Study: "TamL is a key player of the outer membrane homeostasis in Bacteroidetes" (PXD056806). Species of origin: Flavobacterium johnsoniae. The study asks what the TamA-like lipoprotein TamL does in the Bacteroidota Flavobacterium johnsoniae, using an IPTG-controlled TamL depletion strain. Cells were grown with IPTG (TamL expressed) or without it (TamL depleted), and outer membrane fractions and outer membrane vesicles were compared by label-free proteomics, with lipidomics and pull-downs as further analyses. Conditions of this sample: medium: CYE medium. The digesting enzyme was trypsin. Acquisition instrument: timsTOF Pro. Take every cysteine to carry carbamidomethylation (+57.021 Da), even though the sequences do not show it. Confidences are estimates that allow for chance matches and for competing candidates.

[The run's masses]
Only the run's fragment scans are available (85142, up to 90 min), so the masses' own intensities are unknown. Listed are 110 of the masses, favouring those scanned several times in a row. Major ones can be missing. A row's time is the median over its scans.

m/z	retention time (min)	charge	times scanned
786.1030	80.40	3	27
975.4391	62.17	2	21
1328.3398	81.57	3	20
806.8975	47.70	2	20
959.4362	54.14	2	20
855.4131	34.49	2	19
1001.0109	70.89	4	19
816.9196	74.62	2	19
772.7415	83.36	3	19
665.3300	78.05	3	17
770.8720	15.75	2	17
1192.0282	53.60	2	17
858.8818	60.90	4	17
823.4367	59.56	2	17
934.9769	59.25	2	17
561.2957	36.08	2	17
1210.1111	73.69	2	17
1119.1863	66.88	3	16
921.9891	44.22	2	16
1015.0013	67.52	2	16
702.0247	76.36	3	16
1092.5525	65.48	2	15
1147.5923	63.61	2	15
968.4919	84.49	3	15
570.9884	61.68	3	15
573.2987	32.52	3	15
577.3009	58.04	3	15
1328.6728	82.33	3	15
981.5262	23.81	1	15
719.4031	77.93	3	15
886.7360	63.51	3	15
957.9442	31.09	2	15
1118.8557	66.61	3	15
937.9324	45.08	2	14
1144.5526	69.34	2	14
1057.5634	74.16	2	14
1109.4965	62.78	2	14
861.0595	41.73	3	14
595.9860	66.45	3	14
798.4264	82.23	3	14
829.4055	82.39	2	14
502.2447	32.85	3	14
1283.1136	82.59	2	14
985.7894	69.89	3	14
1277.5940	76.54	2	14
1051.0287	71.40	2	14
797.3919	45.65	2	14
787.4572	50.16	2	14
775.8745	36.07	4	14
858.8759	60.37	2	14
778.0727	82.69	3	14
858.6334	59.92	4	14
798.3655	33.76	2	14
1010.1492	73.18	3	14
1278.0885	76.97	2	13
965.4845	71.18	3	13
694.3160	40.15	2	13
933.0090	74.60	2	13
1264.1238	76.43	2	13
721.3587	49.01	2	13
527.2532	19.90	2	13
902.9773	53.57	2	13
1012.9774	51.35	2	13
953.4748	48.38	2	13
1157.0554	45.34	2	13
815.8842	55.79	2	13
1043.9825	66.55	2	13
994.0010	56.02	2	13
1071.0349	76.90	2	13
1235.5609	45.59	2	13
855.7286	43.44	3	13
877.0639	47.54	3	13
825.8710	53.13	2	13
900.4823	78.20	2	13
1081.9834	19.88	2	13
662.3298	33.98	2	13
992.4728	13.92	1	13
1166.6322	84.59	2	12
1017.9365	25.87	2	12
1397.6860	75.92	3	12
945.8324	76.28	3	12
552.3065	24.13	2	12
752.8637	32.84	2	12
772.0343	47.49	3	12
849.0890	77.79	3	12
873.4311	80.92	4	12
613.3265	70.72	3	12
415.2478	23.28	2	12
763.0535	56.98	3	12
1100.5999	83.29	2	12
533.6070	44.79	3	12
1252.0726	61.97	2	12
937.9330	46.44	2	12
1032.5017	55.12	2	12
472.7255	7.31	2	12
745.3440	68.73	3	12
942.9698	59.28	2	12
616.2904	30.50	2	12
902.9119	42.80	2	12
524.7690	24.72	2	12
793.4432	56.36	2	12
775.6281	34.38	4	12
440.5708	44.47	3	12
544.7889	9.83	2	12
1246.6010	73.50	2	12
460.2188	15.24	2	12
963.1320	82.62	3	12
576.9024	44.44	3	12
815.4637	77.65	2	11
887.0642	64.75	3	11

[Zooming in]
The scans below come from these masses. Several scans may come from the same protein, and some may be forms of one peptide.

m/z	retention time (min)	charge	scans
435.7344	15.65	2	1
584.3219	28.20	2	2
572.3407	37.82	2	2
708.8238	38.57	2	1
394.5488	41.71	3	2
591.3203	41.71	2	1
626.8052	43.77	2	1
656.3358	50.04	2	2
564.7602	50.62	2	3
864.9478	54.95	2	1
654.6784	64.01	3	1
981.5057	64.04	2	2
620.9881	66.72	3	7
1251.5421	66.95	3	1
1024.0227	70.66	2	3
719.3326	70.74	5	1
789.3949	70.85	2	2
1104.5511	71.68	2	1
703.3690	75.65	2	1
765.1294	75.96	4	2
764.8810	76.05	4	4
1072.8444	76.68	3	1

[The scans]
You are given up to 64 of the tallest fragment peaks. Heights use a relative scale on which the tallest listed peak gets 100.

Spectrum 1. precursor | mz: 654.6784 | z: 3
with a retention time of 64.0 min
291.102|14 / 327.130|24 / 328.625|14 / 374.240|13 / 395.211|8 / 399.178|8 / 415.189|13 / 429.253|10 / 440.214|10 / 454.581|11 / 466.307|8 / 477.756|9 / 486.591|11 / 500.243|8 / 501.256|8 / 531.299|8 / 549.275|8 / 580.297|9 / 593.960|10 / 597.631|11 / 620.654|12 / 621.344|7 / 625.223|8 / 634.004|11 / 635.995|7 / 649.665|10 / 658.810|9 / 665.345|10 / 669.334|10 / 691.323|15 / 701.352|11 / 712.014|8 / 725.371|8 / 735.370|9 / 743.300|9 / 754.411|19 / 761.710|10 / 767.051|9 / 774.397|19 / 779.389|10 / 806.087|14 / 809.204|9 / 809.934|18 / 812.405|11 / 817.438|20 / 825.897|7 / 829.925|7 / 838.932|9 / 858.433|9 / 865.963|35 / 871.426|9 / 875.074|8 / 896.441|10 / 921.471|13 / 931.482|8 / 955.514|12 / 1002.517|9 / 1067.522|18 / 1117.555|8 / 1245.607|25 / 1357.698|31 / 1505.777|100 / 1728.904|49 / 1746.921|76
Fragment assignments: 327.130 b(3)-NH3+; 440.214 b(4)-NH3+; 477.756 y(8)++; 809.934 y(13)++; 817.438 y(7)+; 1117.555 y(9)+; 1245.607 y(10)+; 1505.777 y(12)+; 1728.904 y(14)-H2O+; 1746.921 y(14)+
Top hit: SQQLFLQYHNELNSLK - strong, 90%

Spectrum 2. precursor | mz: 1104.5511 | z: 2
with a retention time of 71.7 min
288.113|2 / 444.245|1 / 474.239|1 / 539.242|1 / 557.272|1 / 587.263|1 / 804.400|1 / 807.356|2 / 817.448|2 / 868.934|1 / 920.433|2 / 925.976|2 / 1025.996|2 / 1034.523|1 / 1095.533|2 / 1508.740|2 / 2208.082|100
Fragment assignments: 587.263 b(6)+; 817.448 y(6)+; 868.934 y(15)++; 920.433 b(9)+; 1095.533 prec-H2O++; 1508.740 y(13)+; 2208.082 prec+
Top hit: SAEALDLGYLGDADVKEWQK - strong, 90%

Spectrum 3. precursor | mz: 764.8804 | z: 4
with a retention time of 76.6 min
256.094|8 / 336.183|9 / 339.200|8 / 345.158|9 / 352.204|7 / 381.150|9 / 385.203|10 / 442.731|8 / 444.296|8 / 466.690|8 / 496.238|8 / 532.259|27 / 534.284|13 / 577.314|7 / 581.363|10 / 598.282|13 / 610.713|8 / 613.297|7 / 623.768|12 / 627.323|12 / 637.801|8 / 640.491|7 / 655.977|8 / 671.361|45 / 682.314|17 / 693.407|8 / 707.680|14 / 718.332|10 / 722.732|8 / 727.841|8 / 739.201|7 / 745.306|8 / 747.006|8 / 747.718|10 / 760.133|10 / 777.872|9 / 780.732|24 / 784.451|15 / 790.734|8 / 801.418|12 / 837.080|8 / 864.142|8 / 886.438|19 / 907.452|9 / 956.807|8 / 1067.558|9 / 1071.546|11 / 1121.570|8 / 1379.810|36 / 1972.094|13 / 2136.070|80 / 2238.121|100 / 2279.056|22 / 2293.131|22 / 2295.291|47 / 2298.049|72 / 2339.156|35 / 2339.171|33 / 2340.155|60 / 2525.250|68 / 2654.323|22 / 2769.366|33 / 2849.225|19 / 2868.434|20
Fragment assignments: 336.183 y(5)++; 385.203 b(4)-H2O+; 532.259 b(5)+; 534.284 y(9)++; 627.323 y(10)++; 671.361 y(5)+; 718.332 b(6)+; 784.451 y(6)+; 956.807 y(24)+++; 1067.558 y(9)+; 2238.121 y(19)+; 2339.171 y(20)+; 2340.155 y(20)+ isotope; 2525.250 y(21)+; 2654.323 y(22)+; 2868.434 y(24)+
Top hit: STTLEWTTPVEHIHGNWPGEIPHVYR - strong, 90%

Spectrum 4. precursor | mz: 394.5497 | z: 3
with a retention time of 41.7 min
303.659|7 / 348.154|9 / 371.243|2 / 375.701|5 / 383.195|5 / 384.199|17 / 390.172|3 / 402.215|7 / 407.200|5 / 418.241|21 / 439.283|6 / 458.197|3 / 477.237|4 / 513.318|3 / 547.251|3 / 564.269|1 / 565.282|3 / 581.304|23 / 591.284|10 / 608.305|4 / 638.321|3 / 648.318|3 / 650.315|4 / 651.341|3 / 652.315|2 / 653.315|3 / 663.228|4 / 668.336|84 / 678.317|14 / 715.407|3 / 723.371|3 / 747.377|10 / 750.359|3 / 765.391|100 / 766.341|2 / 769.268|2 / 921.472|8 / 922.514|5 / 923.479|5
Fragment assignments: 348.154 internal PSY; 383.195 y(6)++; 418.241 y(3)+; 564.269 y(4)-NH3+; 581.304 y(4)+; 668.336 y(5)+; 747.377 y(6)-H2O+; 765.391 y(6)+; 921.472 y(8)+
Top hit: FLGVPSYKDR - very strong, 99%

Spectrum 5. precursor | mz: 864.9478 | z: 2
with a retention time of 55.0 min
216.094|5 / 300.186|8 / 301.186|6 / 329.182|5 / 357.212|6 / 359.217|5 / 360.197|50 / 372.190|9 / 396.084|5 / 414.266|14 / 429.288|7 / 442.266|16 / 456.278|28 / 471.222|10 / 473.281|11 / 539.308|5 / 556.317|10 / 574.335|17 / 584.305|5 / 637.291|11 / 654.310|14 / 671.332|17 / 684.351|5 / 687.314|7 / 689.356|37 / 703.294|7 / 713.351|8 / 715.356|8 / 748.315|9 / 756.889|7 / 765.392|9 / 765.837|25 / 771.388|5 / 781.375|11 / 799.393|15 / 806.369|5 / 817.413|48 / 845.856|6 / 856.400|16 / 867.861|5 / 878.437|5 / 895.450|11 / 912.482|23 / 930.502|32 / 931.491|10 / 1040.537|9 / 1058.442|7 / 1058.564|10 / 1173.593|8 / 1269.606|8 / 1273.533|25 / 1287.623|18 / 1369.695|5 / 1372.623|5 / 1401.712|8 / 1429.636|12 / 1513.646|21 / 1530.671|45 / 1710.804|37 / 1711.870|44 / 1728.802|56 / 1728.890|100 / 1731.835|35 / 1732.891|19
Fragment assignments: 301.186 a(3)+; 329.182 b(3)+; 360.197 y(3)+; 442.266 b(4)+; 471.222 internal QLND; 473.281 y(4)+; 556.317 b(5)+; 574.335 y(5)+; 654.310 b(6)-NH3+; 671.332 b(6)+; 689.356 y(6)+; 781.375 b(7)-H2O+; 799.393 b(7)+; 817.413 y(7)+; 895.450 b(8)-NH3+; 912.482 b(8)+; 930.502 y(8)+; 1040.537 b(9)+; 1058.564 y(9)+; 1173.593 y(10)+; 1269.606 y(11)-H2O+; 1287.623 y(11)+; 1369.695 b(12)+; 1728.890 prec+
Top hit: LSQLNDQIQDTINAR - very strong, 99%
Another precursor seems to contribute: VVTGVNTDDNGDFTFK [z=2] - 357.212 b(4)+; 1058.442 y(9)+; 1273.533 y(11)+; 1530.671 y(14)+

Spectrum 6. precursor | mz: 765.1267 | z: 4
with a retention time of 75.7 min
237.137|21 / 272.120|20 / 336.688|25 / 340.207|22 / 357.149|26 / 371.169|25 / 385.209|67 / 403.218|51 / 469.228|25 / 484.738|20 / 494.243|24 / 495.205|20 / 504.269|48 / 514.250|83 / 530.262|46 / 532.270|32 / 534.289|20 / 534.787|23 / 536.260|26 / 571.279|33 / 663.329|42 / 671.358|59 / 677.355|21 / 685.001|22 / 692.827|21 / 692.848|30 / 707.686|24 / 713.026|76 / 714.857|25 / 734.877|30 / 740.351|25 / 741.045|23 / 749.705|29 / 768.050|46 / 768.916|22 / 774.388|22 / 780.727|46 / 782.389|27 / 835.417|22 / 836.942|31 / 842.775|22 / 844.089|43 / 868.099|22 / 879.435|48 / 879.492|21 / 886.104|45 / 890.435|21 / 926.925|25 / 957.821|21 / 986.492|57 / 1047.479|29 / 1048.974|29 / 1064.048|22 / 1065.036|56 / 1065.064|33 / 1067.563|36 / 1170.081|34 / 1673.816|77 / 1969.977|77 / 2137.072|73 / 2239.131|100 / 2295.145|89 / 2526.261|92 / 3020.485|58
Fragment assignments: 272.120 b(3)-H2O+; 385.209 b(4)-H2O+; 403.218 b(4)+; 504.269 a(5)+; 514.250 b(5)-H2O+; 530.262 internal TLEW; 532.270 b(5)+; 534.289 y(9)++; 534.787 y(9)++ isotope; 671.358 y(5)+; 692.848 y(23)++++; 780.727 y(20)+++; 1067.563 y(9)+; 2239.131 y(19)+; 2526.261 y(21)+
Top hit: STTLEWTTPVEHIHGN[Deamidated]WPGEIPHVYR - very weak, 25%; STTLEWTTPVEHIHGNWPGEIPHVYR isolated at M+1 - very weak, 20%
Deamidation and a 13C precursor both add about 1 Da.

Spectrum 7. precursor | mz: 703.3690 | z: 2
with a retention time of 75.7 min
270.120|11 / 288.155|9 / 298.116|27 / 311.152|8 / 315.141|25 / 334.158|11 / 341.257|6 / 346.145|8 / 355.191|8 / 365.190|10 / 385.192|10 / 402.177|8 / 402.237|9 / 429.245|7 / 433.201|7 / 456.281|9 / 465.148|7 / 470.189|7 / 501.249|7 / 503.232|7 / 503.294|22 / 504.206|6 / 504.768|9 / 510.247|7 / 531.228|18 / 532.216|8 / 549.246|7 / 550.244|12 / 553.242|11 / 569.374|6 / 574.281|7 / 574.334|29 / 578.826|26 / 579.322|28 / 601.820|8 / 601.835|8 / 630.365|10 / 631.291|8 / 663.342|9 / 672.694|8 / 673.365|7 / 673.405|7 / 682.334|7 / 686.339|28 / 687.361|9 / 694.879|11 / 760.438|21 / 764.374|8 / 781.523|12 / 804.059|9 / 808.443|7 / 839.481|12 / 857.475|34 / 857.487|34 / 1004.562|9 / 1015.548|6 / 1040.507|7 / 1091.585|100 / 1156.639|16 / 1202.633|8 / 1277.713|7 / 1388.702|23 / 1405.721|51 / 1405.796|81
Fragment assignments: 298.116 b(2)-NH3+; 315.141 b(2)+; 402.177 b(3)+; 429.245 y(8)++; 503.294 y(4)+; 531.228 b(4)-H2O+; 532.216 b(4)-NH3+; 549.246 b(4)+; 574.334 y(5)+; 601.820 y(11)-NH3++; 673.405 y(6)+; 760.438 y(7)+; 839.481 y(8)-H2O+; 857.487 y(8)+; 1004.562 y(9)+; 1091.585 y(10)+; 1202.633 y(11)-NH3+; 1405.721 prec+
Top hit: WQSFPSVALGWK - very strong, 99%

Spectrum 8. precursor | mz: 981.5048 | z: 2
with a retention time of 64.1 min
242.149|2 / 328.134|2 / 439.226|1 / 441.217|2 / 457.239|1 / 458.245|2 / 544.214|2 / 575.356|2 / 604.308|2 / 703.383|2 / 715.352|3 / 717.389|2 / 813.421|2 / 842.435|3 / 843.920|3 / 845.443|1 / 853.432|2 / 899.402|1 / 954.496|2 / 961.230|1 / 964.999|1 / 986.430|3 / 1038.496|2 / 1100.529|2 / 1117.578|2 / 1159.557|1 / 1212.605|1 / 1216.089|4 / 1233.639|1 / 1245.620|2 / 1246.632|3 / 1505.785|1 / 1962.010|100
Same neutral mass as scan 1, in a different charge state and at about the same time. Recurring here: scan 1's y(9)+, y(10)+ and y(12)+.
Fragment assignments: 439.226 b(4)-H2O+; 457.239 b(4)+; 604.308 b(5)+; 717.389 b(6)+; 845.443 b(7)+; 954.496 y(8)+; 1100.529 y(9)-NH3+; 1117.578 y(9)+; 1245.620 y(10)+; 1246.632 y(10)+ isotope; 1505.785 y(12)+; 1962.010 prec+
Top hit: SQQLFLQYHNELNSLK - strong, 90%

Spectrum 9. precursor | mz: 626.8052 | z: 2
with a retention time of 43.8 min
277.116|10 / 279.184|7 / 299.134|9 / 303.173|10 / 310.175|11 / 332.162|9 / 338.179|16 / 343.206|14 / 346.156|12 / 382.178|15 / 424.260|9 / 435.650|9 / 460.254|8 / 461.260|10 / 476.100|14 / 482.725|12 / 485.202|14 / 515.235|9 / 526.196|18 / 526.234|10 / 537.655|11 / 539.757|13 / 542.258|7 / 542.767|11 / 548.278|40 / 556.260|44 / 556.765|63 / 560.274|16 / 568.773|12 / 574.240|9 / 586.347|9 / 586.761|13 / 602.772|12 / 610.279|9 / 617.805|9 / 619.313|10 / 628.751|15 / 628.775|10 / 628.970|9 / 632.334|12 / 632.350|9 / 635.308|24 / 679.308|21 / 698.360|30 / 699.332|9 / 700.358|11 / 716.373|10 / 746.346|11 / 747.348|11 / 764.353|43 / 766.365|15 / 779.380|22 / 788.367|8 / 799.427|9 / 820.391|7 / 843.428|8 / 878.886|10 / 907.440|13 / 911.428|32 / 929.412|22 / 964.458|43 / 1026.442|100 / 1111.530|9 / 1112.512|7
Fragment assignments: 303.173 y(2)+; 548.278 y(5)+; 617.805 prec-H2O++; 635.308 y(6)+; 746.346 y(7)-H2O+; 764.353 y(7)+; 911.428 y(8)+; 1026.442 y(9)+
Top hit: ILDFESSTGQR - strong, 90%

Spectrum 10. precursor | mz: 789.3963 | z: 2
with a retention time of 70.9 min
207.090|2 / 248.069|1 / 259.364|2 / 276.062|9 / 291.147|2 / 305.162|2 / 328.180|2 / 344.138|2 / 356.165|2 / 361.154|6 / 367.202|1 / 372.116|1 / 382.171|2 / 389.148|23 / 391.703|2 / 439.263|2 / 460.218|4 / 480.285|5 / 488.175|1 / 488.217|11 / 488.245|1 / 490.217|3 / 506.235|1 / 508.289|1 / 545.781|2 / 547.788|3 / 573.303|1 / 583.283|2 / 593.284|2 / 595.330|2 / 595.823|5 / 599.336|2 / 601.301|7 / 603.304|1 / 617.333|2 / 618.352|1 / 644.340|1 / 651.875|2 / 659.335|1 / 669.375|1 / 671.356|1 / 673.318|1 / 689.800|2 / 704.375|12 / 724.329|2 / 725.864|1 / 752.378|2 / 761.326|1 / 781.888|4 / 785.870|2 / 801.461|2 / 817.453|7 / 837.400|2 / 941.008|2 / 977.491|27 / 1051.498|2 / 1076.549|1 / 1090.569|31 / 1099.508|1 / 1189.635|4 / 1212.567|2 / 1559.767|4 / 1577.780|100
Fragment assignments: 248.069 a(2)+; 276.062 b(2)+; 361.154 a(3)+; 367.202 y(3)+; 389.148 b(3)+; 480.285 y(4)+; 488.217 b(4)+; 545.781 y(9)++; 573.303 a(5)+; 583.283 b(5)-H2O+; 595.330 y(10)++; 601.301 b(5)+; 617.333 y(5)+; 651.875 y(11)++; 704.375 y(6)+; 761.326 b(6)+; 817.453 y(7)+; 977.491 y(8)+; 1090.569 y(9)+; 1189.635 y(10)+; 1577.780 prec+
Top hit: CDLVICLSHLGYK - very strong, 99%

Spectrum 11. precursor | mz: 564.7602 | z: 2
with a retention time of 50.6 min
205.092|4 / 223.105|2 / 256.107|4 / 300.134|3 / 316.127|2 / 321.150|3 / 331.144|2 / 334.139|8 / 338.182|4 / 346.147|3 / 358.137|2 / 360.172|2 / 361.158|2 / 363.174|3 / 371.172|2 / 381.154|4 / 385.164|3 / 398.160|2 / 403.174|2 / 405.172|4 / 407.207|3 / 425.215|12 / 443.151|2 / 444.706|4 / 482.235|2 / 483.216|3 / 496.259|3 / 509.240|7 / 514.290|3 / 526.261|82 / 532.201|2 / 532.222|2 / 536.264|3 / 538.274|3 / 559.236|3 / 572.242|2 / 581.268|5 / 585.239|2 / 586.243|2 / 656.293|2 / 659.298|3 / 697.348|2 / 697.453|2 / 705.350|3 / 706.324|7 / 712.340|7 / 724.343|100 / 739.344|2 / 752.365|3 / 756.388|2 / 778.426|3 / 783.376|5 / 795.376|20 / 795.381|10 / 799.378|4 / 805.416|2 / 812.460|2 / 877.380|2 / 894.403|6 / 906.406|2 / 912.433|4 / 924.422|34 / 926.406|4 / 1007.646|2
Fragment assignments: none
Top hit: unknown

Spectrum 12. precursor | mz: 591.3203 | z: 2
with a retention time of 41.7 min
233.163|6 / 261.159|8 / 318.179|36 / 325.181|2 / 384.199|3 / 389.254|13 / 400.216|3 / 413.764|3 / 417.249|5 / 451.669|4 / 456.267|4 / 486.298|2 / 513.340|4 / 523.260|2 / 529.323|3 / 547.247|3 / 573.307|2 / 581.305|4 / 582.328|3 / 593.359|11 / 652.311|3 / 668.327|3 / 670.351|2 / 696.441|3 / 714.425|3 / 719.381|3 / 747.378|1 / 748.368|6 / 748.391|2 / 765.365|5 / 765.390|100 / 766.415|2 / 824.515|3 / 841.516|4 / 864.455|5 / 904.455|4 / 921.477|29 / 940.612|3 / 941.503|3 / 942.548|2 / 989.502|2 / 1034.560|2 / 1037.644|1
The same neutral mass as scan 4, in a different charge state and at about the same time. Recurring here: that scan's y(4)+, y(6)+ and y(8)+.
Fragment assignments: 233.163 a(2)+; 261.159 b(2)+; 318.179 b(3)+; 389.254 a(4)+; 417.249 b(4)+; 581.305 y(4)+; 747.378 y(6)-H2O+; 765.390 y(6)+; 864.455 y(7)+; 904.455 y(8)-NH3+; 921.477 y(8)+; 989.502 b(9)-H2O+; 1034.560 y(9)+
Top hit: FLGVPSYKDR - very strong, 99%

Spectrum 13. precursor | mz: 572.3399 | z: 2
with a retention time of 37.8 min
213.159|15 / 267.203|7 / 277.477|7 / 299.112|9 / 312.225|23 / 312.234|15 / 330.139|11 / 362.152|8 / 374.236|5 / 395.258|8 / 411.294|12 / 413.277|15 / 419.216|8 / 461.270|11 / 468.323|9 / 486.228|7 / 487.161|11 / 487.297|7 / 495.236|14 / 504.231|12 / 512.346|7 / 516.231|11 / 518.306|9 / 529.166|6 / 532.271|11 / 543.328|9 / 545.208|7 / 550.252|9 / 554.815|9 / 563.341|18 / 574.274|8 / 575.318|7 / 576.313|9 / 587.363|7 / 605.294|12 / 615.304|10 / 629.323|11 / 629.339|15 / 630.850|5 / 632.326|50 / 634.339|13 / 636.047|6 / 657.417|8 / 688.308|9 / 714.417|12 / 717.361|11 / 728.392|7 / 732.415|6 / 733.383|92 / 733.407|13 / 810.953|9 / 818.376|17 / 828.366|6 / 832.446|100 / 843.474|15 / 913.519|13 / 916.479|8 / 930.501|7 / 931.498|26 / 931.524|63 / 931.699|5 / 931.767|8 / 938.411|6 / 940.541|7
Fragment assignments: 213.159 b(2)+; 312.225 b(3)+; 374.236 y(4)+; 411.294 b(4)+; 413.277 internal IVVT; 461.270 y(5)+; 512.346 b(5)+; 563.341 prec-H2O++; 575.318 y(7)+; 615.304 y(8)-NH3+; 632.326 y(8)+; 733.383 y(9)+; 832.446 y(10)+; 913.519 y(11)-H2O+; 931.524 y(11)+; 940.541 b(11)+
Top hit: VIVVTGGGSGLGK - very strong, 99%

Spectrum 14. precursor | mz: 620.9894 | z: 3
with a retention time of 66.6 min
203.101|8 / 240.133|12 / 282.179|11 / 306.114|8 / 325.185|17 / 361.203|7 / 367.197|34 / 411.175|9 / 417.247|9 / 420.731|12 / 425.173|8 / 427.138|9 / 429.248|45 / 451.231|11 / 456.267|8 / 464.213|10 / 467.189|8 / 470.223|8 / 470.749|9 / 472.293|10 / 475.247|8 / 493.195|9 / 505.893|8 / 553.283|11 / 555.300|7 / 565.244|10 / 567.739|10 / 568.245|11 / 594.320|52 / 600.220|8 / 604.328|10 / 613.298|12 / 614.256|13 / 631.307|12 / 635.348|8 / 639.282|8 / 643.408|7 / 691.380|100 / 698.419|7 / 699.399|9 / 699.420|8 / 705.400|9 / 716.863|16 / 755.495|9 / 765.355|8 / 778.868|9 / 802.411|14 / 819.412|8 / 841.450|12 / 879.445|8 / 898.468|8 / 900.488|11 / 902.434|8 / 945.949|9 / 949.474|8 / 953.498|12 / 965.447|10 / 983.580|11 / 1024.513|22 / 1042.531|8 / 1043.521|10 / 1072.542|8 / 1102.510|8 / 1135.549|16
Fragment assignments: none
Top hit: unidentified

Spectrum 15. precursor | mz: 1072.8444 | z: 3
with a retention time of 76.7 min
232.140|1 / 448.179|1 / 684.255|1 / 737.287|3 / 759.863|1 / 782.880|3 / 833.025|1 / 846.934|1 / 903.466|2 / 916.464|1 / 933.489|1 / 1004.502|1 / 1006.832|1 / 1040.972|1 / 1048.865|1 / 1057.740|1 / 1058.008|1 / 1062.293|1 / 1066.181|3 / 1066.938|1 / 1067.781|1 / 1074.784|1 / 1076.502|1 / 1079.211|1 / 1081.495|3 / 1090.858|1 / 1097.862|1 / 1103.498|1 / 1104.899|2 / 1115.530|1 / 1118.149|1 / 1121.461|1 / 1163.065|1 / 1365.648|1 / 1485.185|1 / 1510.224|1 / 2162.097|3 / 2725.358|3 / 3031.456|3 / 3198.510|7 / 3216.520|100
Fragment assignments: 232.140 y(2)+; 737.287 b(7)-NH3+; 782.880 y(14)++; 846.934 y(15)++; 903.466 y(16)++; 2162.097 y(20)+; 3031.456 y(27)+; 3216.520 prec+
Top hit: ANSGYNFDWADAVLKPGMTQNNYLNVTGR - weak, 60%

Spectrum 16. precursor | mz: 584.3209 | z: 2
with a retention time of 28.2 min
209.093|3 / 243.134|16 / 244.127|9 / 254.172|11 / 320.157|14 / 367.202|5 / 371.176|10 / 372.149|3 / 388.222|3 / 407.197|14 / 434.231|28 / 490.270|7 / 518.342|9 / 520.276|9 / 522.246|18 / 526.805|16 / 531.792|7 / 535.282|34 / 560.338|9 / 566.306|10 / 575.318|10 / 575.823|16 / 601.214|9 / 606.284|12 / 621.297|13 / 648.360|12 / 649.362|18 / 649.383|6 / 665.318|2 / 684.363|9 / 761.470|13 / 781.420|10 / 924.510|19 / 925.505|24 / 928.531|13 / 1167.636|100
Fragment assignments: 244.127 b(2)+; 407.197 b(3)+; 434.231 y(4)+; 520.276 b(4)+; 526.805 y(9)++; 535.282 y(5)+; 575.318 prec-H2O++; 648.360 y(6)+; 924.510 y(8)+; 1167.636 prec+
Top hit: DKYLLTASTR - very strong, 99%

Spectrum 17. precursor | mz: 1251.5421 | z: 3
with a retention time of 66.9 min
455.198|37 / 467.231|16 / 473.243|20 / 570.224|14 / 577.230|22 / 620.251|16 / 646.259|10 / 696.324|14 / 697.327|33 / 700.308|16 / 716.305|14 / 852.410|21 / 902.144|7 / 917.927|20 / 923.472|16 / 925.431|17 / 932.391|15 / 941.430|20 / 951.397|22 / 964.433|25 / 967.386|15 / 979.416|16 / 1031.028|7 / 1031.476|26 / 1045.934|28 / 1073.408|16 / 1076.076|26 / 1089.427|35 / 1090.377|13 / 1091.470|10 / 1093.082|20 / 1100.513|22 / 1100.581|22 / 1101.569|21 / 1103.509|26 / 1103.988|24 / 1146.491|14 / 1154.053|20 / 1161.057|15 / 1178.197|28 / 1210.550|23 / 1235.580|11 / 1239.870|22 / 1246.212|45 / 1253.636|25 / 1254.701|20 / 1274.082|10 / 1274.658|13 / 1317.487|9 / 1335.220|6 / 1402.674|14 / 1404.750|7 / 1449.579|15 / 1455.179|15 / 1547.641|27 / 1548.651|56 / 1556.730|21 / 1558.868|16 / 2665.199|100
Fragment assignments: 646.259 b(5)+; 696.324 y(6)+; 923.472 y(8)+; 1031.476 y(19)++; 1089.427 b(9)+; 1103.509 y(21)++; 1210.550 y(23)++; 1402.674 y(12)+; 1547.641 b(13)+
Top hit: TSYMYSNNQPFDVGSNNMGSGVQTSYNINSGYQK - weak, 60%

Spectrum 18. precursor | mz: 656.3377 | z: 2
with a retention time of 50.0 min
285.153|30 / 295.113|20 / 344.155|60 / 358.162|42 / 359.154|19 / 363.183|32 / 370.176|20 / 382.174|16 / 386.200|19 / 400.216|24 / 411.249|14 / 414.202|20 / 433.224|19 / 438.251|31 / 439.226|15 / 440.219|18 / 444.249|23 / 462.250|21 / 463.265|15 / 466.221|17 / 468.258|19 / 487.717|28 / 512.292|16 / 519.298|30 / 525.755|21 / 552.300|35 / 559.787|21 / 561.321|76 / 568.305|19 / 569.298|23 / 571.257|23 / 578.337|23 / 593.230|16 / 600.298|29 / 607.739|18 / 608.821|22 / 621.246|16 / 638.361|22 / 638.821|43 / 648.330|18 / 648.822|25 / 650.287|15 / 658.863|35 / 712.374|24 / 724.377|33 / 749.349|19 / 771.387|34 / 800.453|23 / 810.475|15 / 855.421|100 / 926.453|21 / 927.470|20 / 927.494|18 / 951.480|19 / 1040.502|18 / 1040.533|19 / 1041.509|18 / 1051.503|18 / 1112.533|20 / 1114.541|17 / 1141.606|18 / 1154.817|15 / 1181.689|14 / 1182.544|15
Fragment assignments: 344.155 internal SANA; 363.183 y(3)+; 386.200 b(4)+; 439.226 b(5)-H2O+; 444.249 y(4)-H2O+; 462.250 y(4)+; 561.321 y(5)+; 571.257 b(6)-NH3+; 724.377 y(6)+; 855.421 y(7)+; 926.453 y(8)+; 1040.502 y(9)+; 1041.509 y(9)+ isotope
Top hit: ISANAMYVVTDK - very strong, 99%

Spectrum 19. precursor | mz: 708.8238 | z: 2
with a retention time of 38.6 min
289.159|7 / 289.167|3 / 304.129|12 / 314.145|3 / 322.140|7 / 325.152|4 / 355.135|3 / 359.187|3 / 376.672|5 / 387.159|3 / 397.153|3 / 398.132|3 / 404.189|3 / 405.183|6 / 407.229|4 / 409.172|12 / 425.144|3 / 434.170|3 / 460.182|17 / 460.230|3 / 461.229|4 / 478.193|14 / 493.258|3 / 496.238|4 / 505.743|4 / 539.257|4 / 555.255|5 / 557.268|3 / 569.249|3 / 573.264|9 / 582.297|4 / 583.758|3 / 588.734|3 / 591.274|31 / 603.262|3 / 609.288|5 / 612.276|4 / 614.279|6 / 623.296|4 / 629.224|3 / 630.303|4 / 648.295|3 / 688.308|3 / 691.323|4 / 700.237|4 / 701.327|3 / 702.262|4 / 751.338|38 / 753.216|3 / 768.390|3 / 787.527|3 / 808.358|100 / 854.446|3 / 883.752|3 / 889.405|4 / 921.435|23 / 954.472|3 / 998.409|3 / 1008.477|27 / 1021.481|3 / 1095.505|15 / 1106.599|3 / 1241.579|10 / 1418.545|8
Fragment assignments: 289.159 y(2)+; 304.129 b(3)-H2O+; 322.140 b(3)+; 387.159 y(3)-NH3+; 404.189 y(3)+; 409.172 b(4)+; 461.229 y(8)++; 478.193 b(5)-H2O+; 539.257 y(10)-H2O++; 591.274 b(6)-H2O+; 609.288 b(6)+; 648.295 b(7)-H2O+; 751.338 y(6)+; 808.358 y(7)+; 921.435 y(8)+; 1008.477 y(9)+; 1095.505 y(10)+
Top hit: SSFSSIGPSYDNR - very strong, 99%

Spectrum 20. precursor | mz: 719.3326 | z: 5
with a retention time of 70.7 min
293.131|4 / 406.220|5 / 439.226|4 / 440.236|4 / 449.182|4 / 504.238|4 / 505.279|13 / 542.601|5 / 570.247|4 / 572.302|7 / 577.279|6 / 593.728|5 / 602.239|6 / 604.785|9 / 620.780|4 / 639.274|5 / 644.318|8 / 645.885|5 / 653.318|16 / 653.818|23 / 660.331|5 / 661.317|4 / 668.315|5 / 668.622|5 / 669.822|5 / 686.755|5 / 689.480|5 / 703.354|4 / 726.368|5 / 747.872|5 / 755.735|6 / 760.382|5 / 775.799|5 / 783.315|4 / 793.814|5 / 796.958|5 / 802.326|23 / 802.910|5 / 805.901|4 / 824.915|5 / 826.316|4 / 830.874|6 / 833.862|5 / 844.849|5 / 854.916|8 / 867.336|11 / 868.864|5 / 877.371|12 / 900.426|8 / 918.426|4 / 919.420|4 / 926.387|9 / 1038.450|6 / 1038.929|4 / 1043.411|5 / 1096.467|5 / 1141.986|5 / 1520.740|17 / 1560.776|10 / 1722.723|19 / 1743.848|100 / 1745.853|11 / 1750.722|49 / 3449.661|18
Fragment assignments: 293.131 y(2)+; 406.220 y(3)+; 439.226 internal VPQN; 505.279 y(4)+; 604.785 y(10)++; 644.318 y(11)-H2O++; 653.318 y(11)++; 653.818 y(11)++ isotope; 686.755 b(11)-NH3++; 793.814 b(13)-NH3++; 802.326 b(13)++; 867.336 b(14)-NH3++; 1722.723 a(14)+; 1743.848 y(15)+; 1750.722 b(14)+
Top hit: WPYDYSNPNHDVDFVPQNVPMKEGEEVLHH - strong, 90%

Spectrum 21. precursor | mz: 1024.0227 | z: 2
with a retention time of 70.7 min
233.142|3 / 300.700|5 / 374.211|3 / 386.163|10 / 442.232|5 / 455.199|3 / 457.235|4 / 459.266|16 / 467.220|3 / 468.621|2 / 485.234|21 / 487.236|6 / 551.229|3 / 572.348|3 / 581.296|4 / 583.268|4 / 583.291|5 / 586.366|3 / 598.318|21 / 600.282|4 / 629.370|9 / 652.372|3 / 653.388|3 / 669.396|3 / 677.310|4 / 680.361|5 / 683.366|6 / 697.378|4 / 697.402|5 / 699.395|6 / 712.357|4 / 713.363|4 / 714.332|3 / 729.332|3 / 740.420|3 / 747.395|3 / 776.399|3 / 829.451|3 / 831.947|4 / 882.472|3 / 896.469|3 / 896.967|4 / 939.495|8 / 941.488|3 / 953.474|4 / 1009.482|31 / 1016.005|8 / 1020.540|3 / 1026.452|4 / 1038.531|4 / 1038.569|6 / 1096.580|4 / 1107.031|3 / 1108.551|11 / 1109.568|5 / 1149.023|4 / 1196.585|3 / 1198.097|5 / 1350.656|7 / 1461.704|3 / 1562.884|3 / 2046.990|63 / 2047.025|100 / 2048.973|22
Fragment assignments: 386.163 b(4)+; 442.232 y(4)-NH3+; 457.235 a(5)+; 459.266 y(4)+; 467.220 b(5)-H2O+; 485.234 b(5)+; 572.348 y(5)+; 581.296 b(6)-NH3+; 598.318 b(6)+; 629.370 y(6)+; 680.361 b(7)-NH3+; 697.378 b(7)+; 939.495 b(9)+; 1009.482 y(9)+; 1020.540 b(10)-H2O+; 1038.569 b(10)+; 1108.551 y(10)+; 1350.656 y(12)+; 2047.025 prec+
Top hit: AGQEVLVNQVGCYGINLGR - very strong, 99%

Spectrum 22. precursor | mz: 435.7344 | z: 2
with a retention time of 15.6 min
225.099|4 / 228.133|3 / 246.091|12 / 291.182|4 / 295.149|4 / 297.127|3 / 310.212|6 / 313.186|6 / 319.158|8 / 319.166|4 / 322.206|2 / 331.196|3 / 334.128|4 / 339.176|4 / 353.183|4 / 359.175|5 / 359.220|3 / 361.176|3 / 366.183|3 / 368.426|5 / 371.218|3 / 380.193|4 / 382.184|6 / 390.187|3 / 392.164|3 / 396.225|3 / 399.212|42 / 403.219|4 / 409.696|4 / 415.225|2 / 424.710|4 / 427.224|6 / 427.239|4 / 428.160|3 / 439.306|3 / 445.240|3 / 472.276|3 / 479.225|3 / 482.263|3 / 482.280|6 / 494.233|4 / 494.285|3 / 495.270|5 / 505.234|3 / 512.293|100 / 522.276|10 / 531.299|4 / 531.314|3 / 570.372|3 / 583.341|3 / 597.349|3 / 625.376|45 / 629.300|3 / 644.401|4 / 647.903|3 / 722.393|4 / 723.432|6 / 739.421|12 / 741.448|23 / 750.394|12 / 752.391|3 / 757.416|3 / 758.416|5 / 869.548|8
Fragment assignments: 225.099 internal SH; 228.133 internal NI; 246.091 b(2)+; 295.149 y(2)-NH3+; 359.175 b(3)+; 382.184 y(3)-NH3+; 399.212 y(3)+; 427.224 prec-NH3++; 494.285 y(4)-H2O+; 495.270 y(4)-NH3+; 512.293 y(4)+; 625.376 y(5)+; 722.393 y(6)-NH3+; 739.421 y(6)+
Top hit: MNIISHR - very strong, 99%

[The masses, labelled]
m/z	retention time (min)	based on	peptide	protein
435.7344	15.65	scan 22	MNIISHR	Phosphodiesterase (A5FN29)
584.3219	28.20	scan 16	DKYLLTASTR	SusC-like TonB-dependent receptor (A5FC08)
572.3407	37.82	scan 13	VIVVTGGGSGLGK	NAD(P)-dependent dehydrogenase, short-chain alcohol dehydrogenase family (A0A1M5JR49)
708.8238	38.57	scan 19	SSFSSIGPSYDNR	Por secretion system C-terminal sorting domain-containing protein (A0A1M5NVC3)
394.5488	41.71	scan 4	FLGVPSYKDR	Quinol:cytochrome c oxidoreductase monoheme cytochrome subunit (A0A1M6RCA4)
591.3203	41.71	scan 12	FLGVPSYKDR	Quinol:cytochrome c oxidoreductase monoheme cytochrome subunit (A0A1M6RCA4)
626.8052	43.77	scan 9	ILDFESSTGQR	Exodeoxyribonuclease 7 large subunit (A5FDD2)
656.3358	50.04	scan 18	ISANAMYVVTDK	blaJOHN-1
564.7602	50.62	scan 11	unknown	-
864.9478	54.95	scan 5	LSQLNDQIQDTINAR	Exodeoxyribonuclease 7 large subunit (A5FDD2)
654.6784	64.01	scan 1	SQQLFLQYHNELNSLK	Exodeoxyribonuclease 7 large subunit (A5FDD2)
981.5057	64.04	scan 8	SQQLFLQYHNELNSLK	Exodeoxyribonuclease 7 large subunit (A5FDD2)
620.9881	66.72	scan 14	unknown	-
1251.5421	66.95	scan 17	TSYMYSNNQPFDVGSNNMGSGVQTSYNINSGYQK (uncertain)	SusC-like TonB-dependent receptor (A5FC08), if the peptide is right
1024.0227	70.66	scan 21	AGQEVLVNQVGCYGINLGR	5'-nucleotidase (A0A1M6V6T4)
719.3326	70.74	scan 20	WPYDYSNPNHDVDFVPQNVPMKEGEEVLHH	Cytochrome c oxidase subunit I (A0A1J7CNE1)
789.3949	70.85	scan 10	CDLVICLSHLGYK	5'-nucleotidase (A0A1M6V6T4)
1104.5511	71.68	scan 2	SAEALDLGYLGDADVKEWQK	blaJOHN-1
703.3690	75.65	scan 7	WQSFPSVALGWK	SusC-like TonB-dependent receptor (A5FC08)
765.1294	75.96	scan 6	STTLEWTTPVEHIHGN[Deamidated]WPGEIPHVYR (only a guess)	Cytochrome c oxidase subunit I (A0A1J7CNE1), if the peptide is right
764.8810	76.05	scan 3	STTLEWTTPVEHIHGNWPGEIPHVYR	Cytochrome c oxidase subunit I (A0A1J7CNE1)
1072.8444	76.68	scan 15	ANSGYNFDWADAVLKPGMTQNNYLNVTGR (uncertain)	SusC-like TonB-dependent receptor (A5FC08), if the peptide is right

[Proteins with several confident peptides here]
- Scans 1, 5, 8 and 9: 3 peptides of Exodeoxyribonuclease 7 large subunit (Fjoh_3775, A5FDD2). These scans cover residues 9-23, 77-87 and 311-326 of its 478 residues.
- Scans 2 and 18: 2 peptides of beta-lactamase (blaJOHN-1, Q8RMB8). These scans cover residues 49-60 and 182-201 of its 248 residues.
- Scans 3 and 20: 2 peptides of Cytochrome c oxidase subunit I (BKM63_09205, A0A1J7CNE1). These scans cover residues 545-600 of its 600 residues. Scan 6 may belong here too.
- Scans 7 and 16: 2 peptides of SusC-like TonB-dependent receptor (Fjoh_4255, A5FC08). These scans cover residues 604-613 and 626-637 of its 1034 residues. Scans 15 and 17 may belong here too.
- Scans 10 and 21: 2 peptides of 5'-nucleotidase (SAMN05444388_104103, A0A1M6V6T4). These scans cover residues 211-223 and 265-283 of its 303 residues.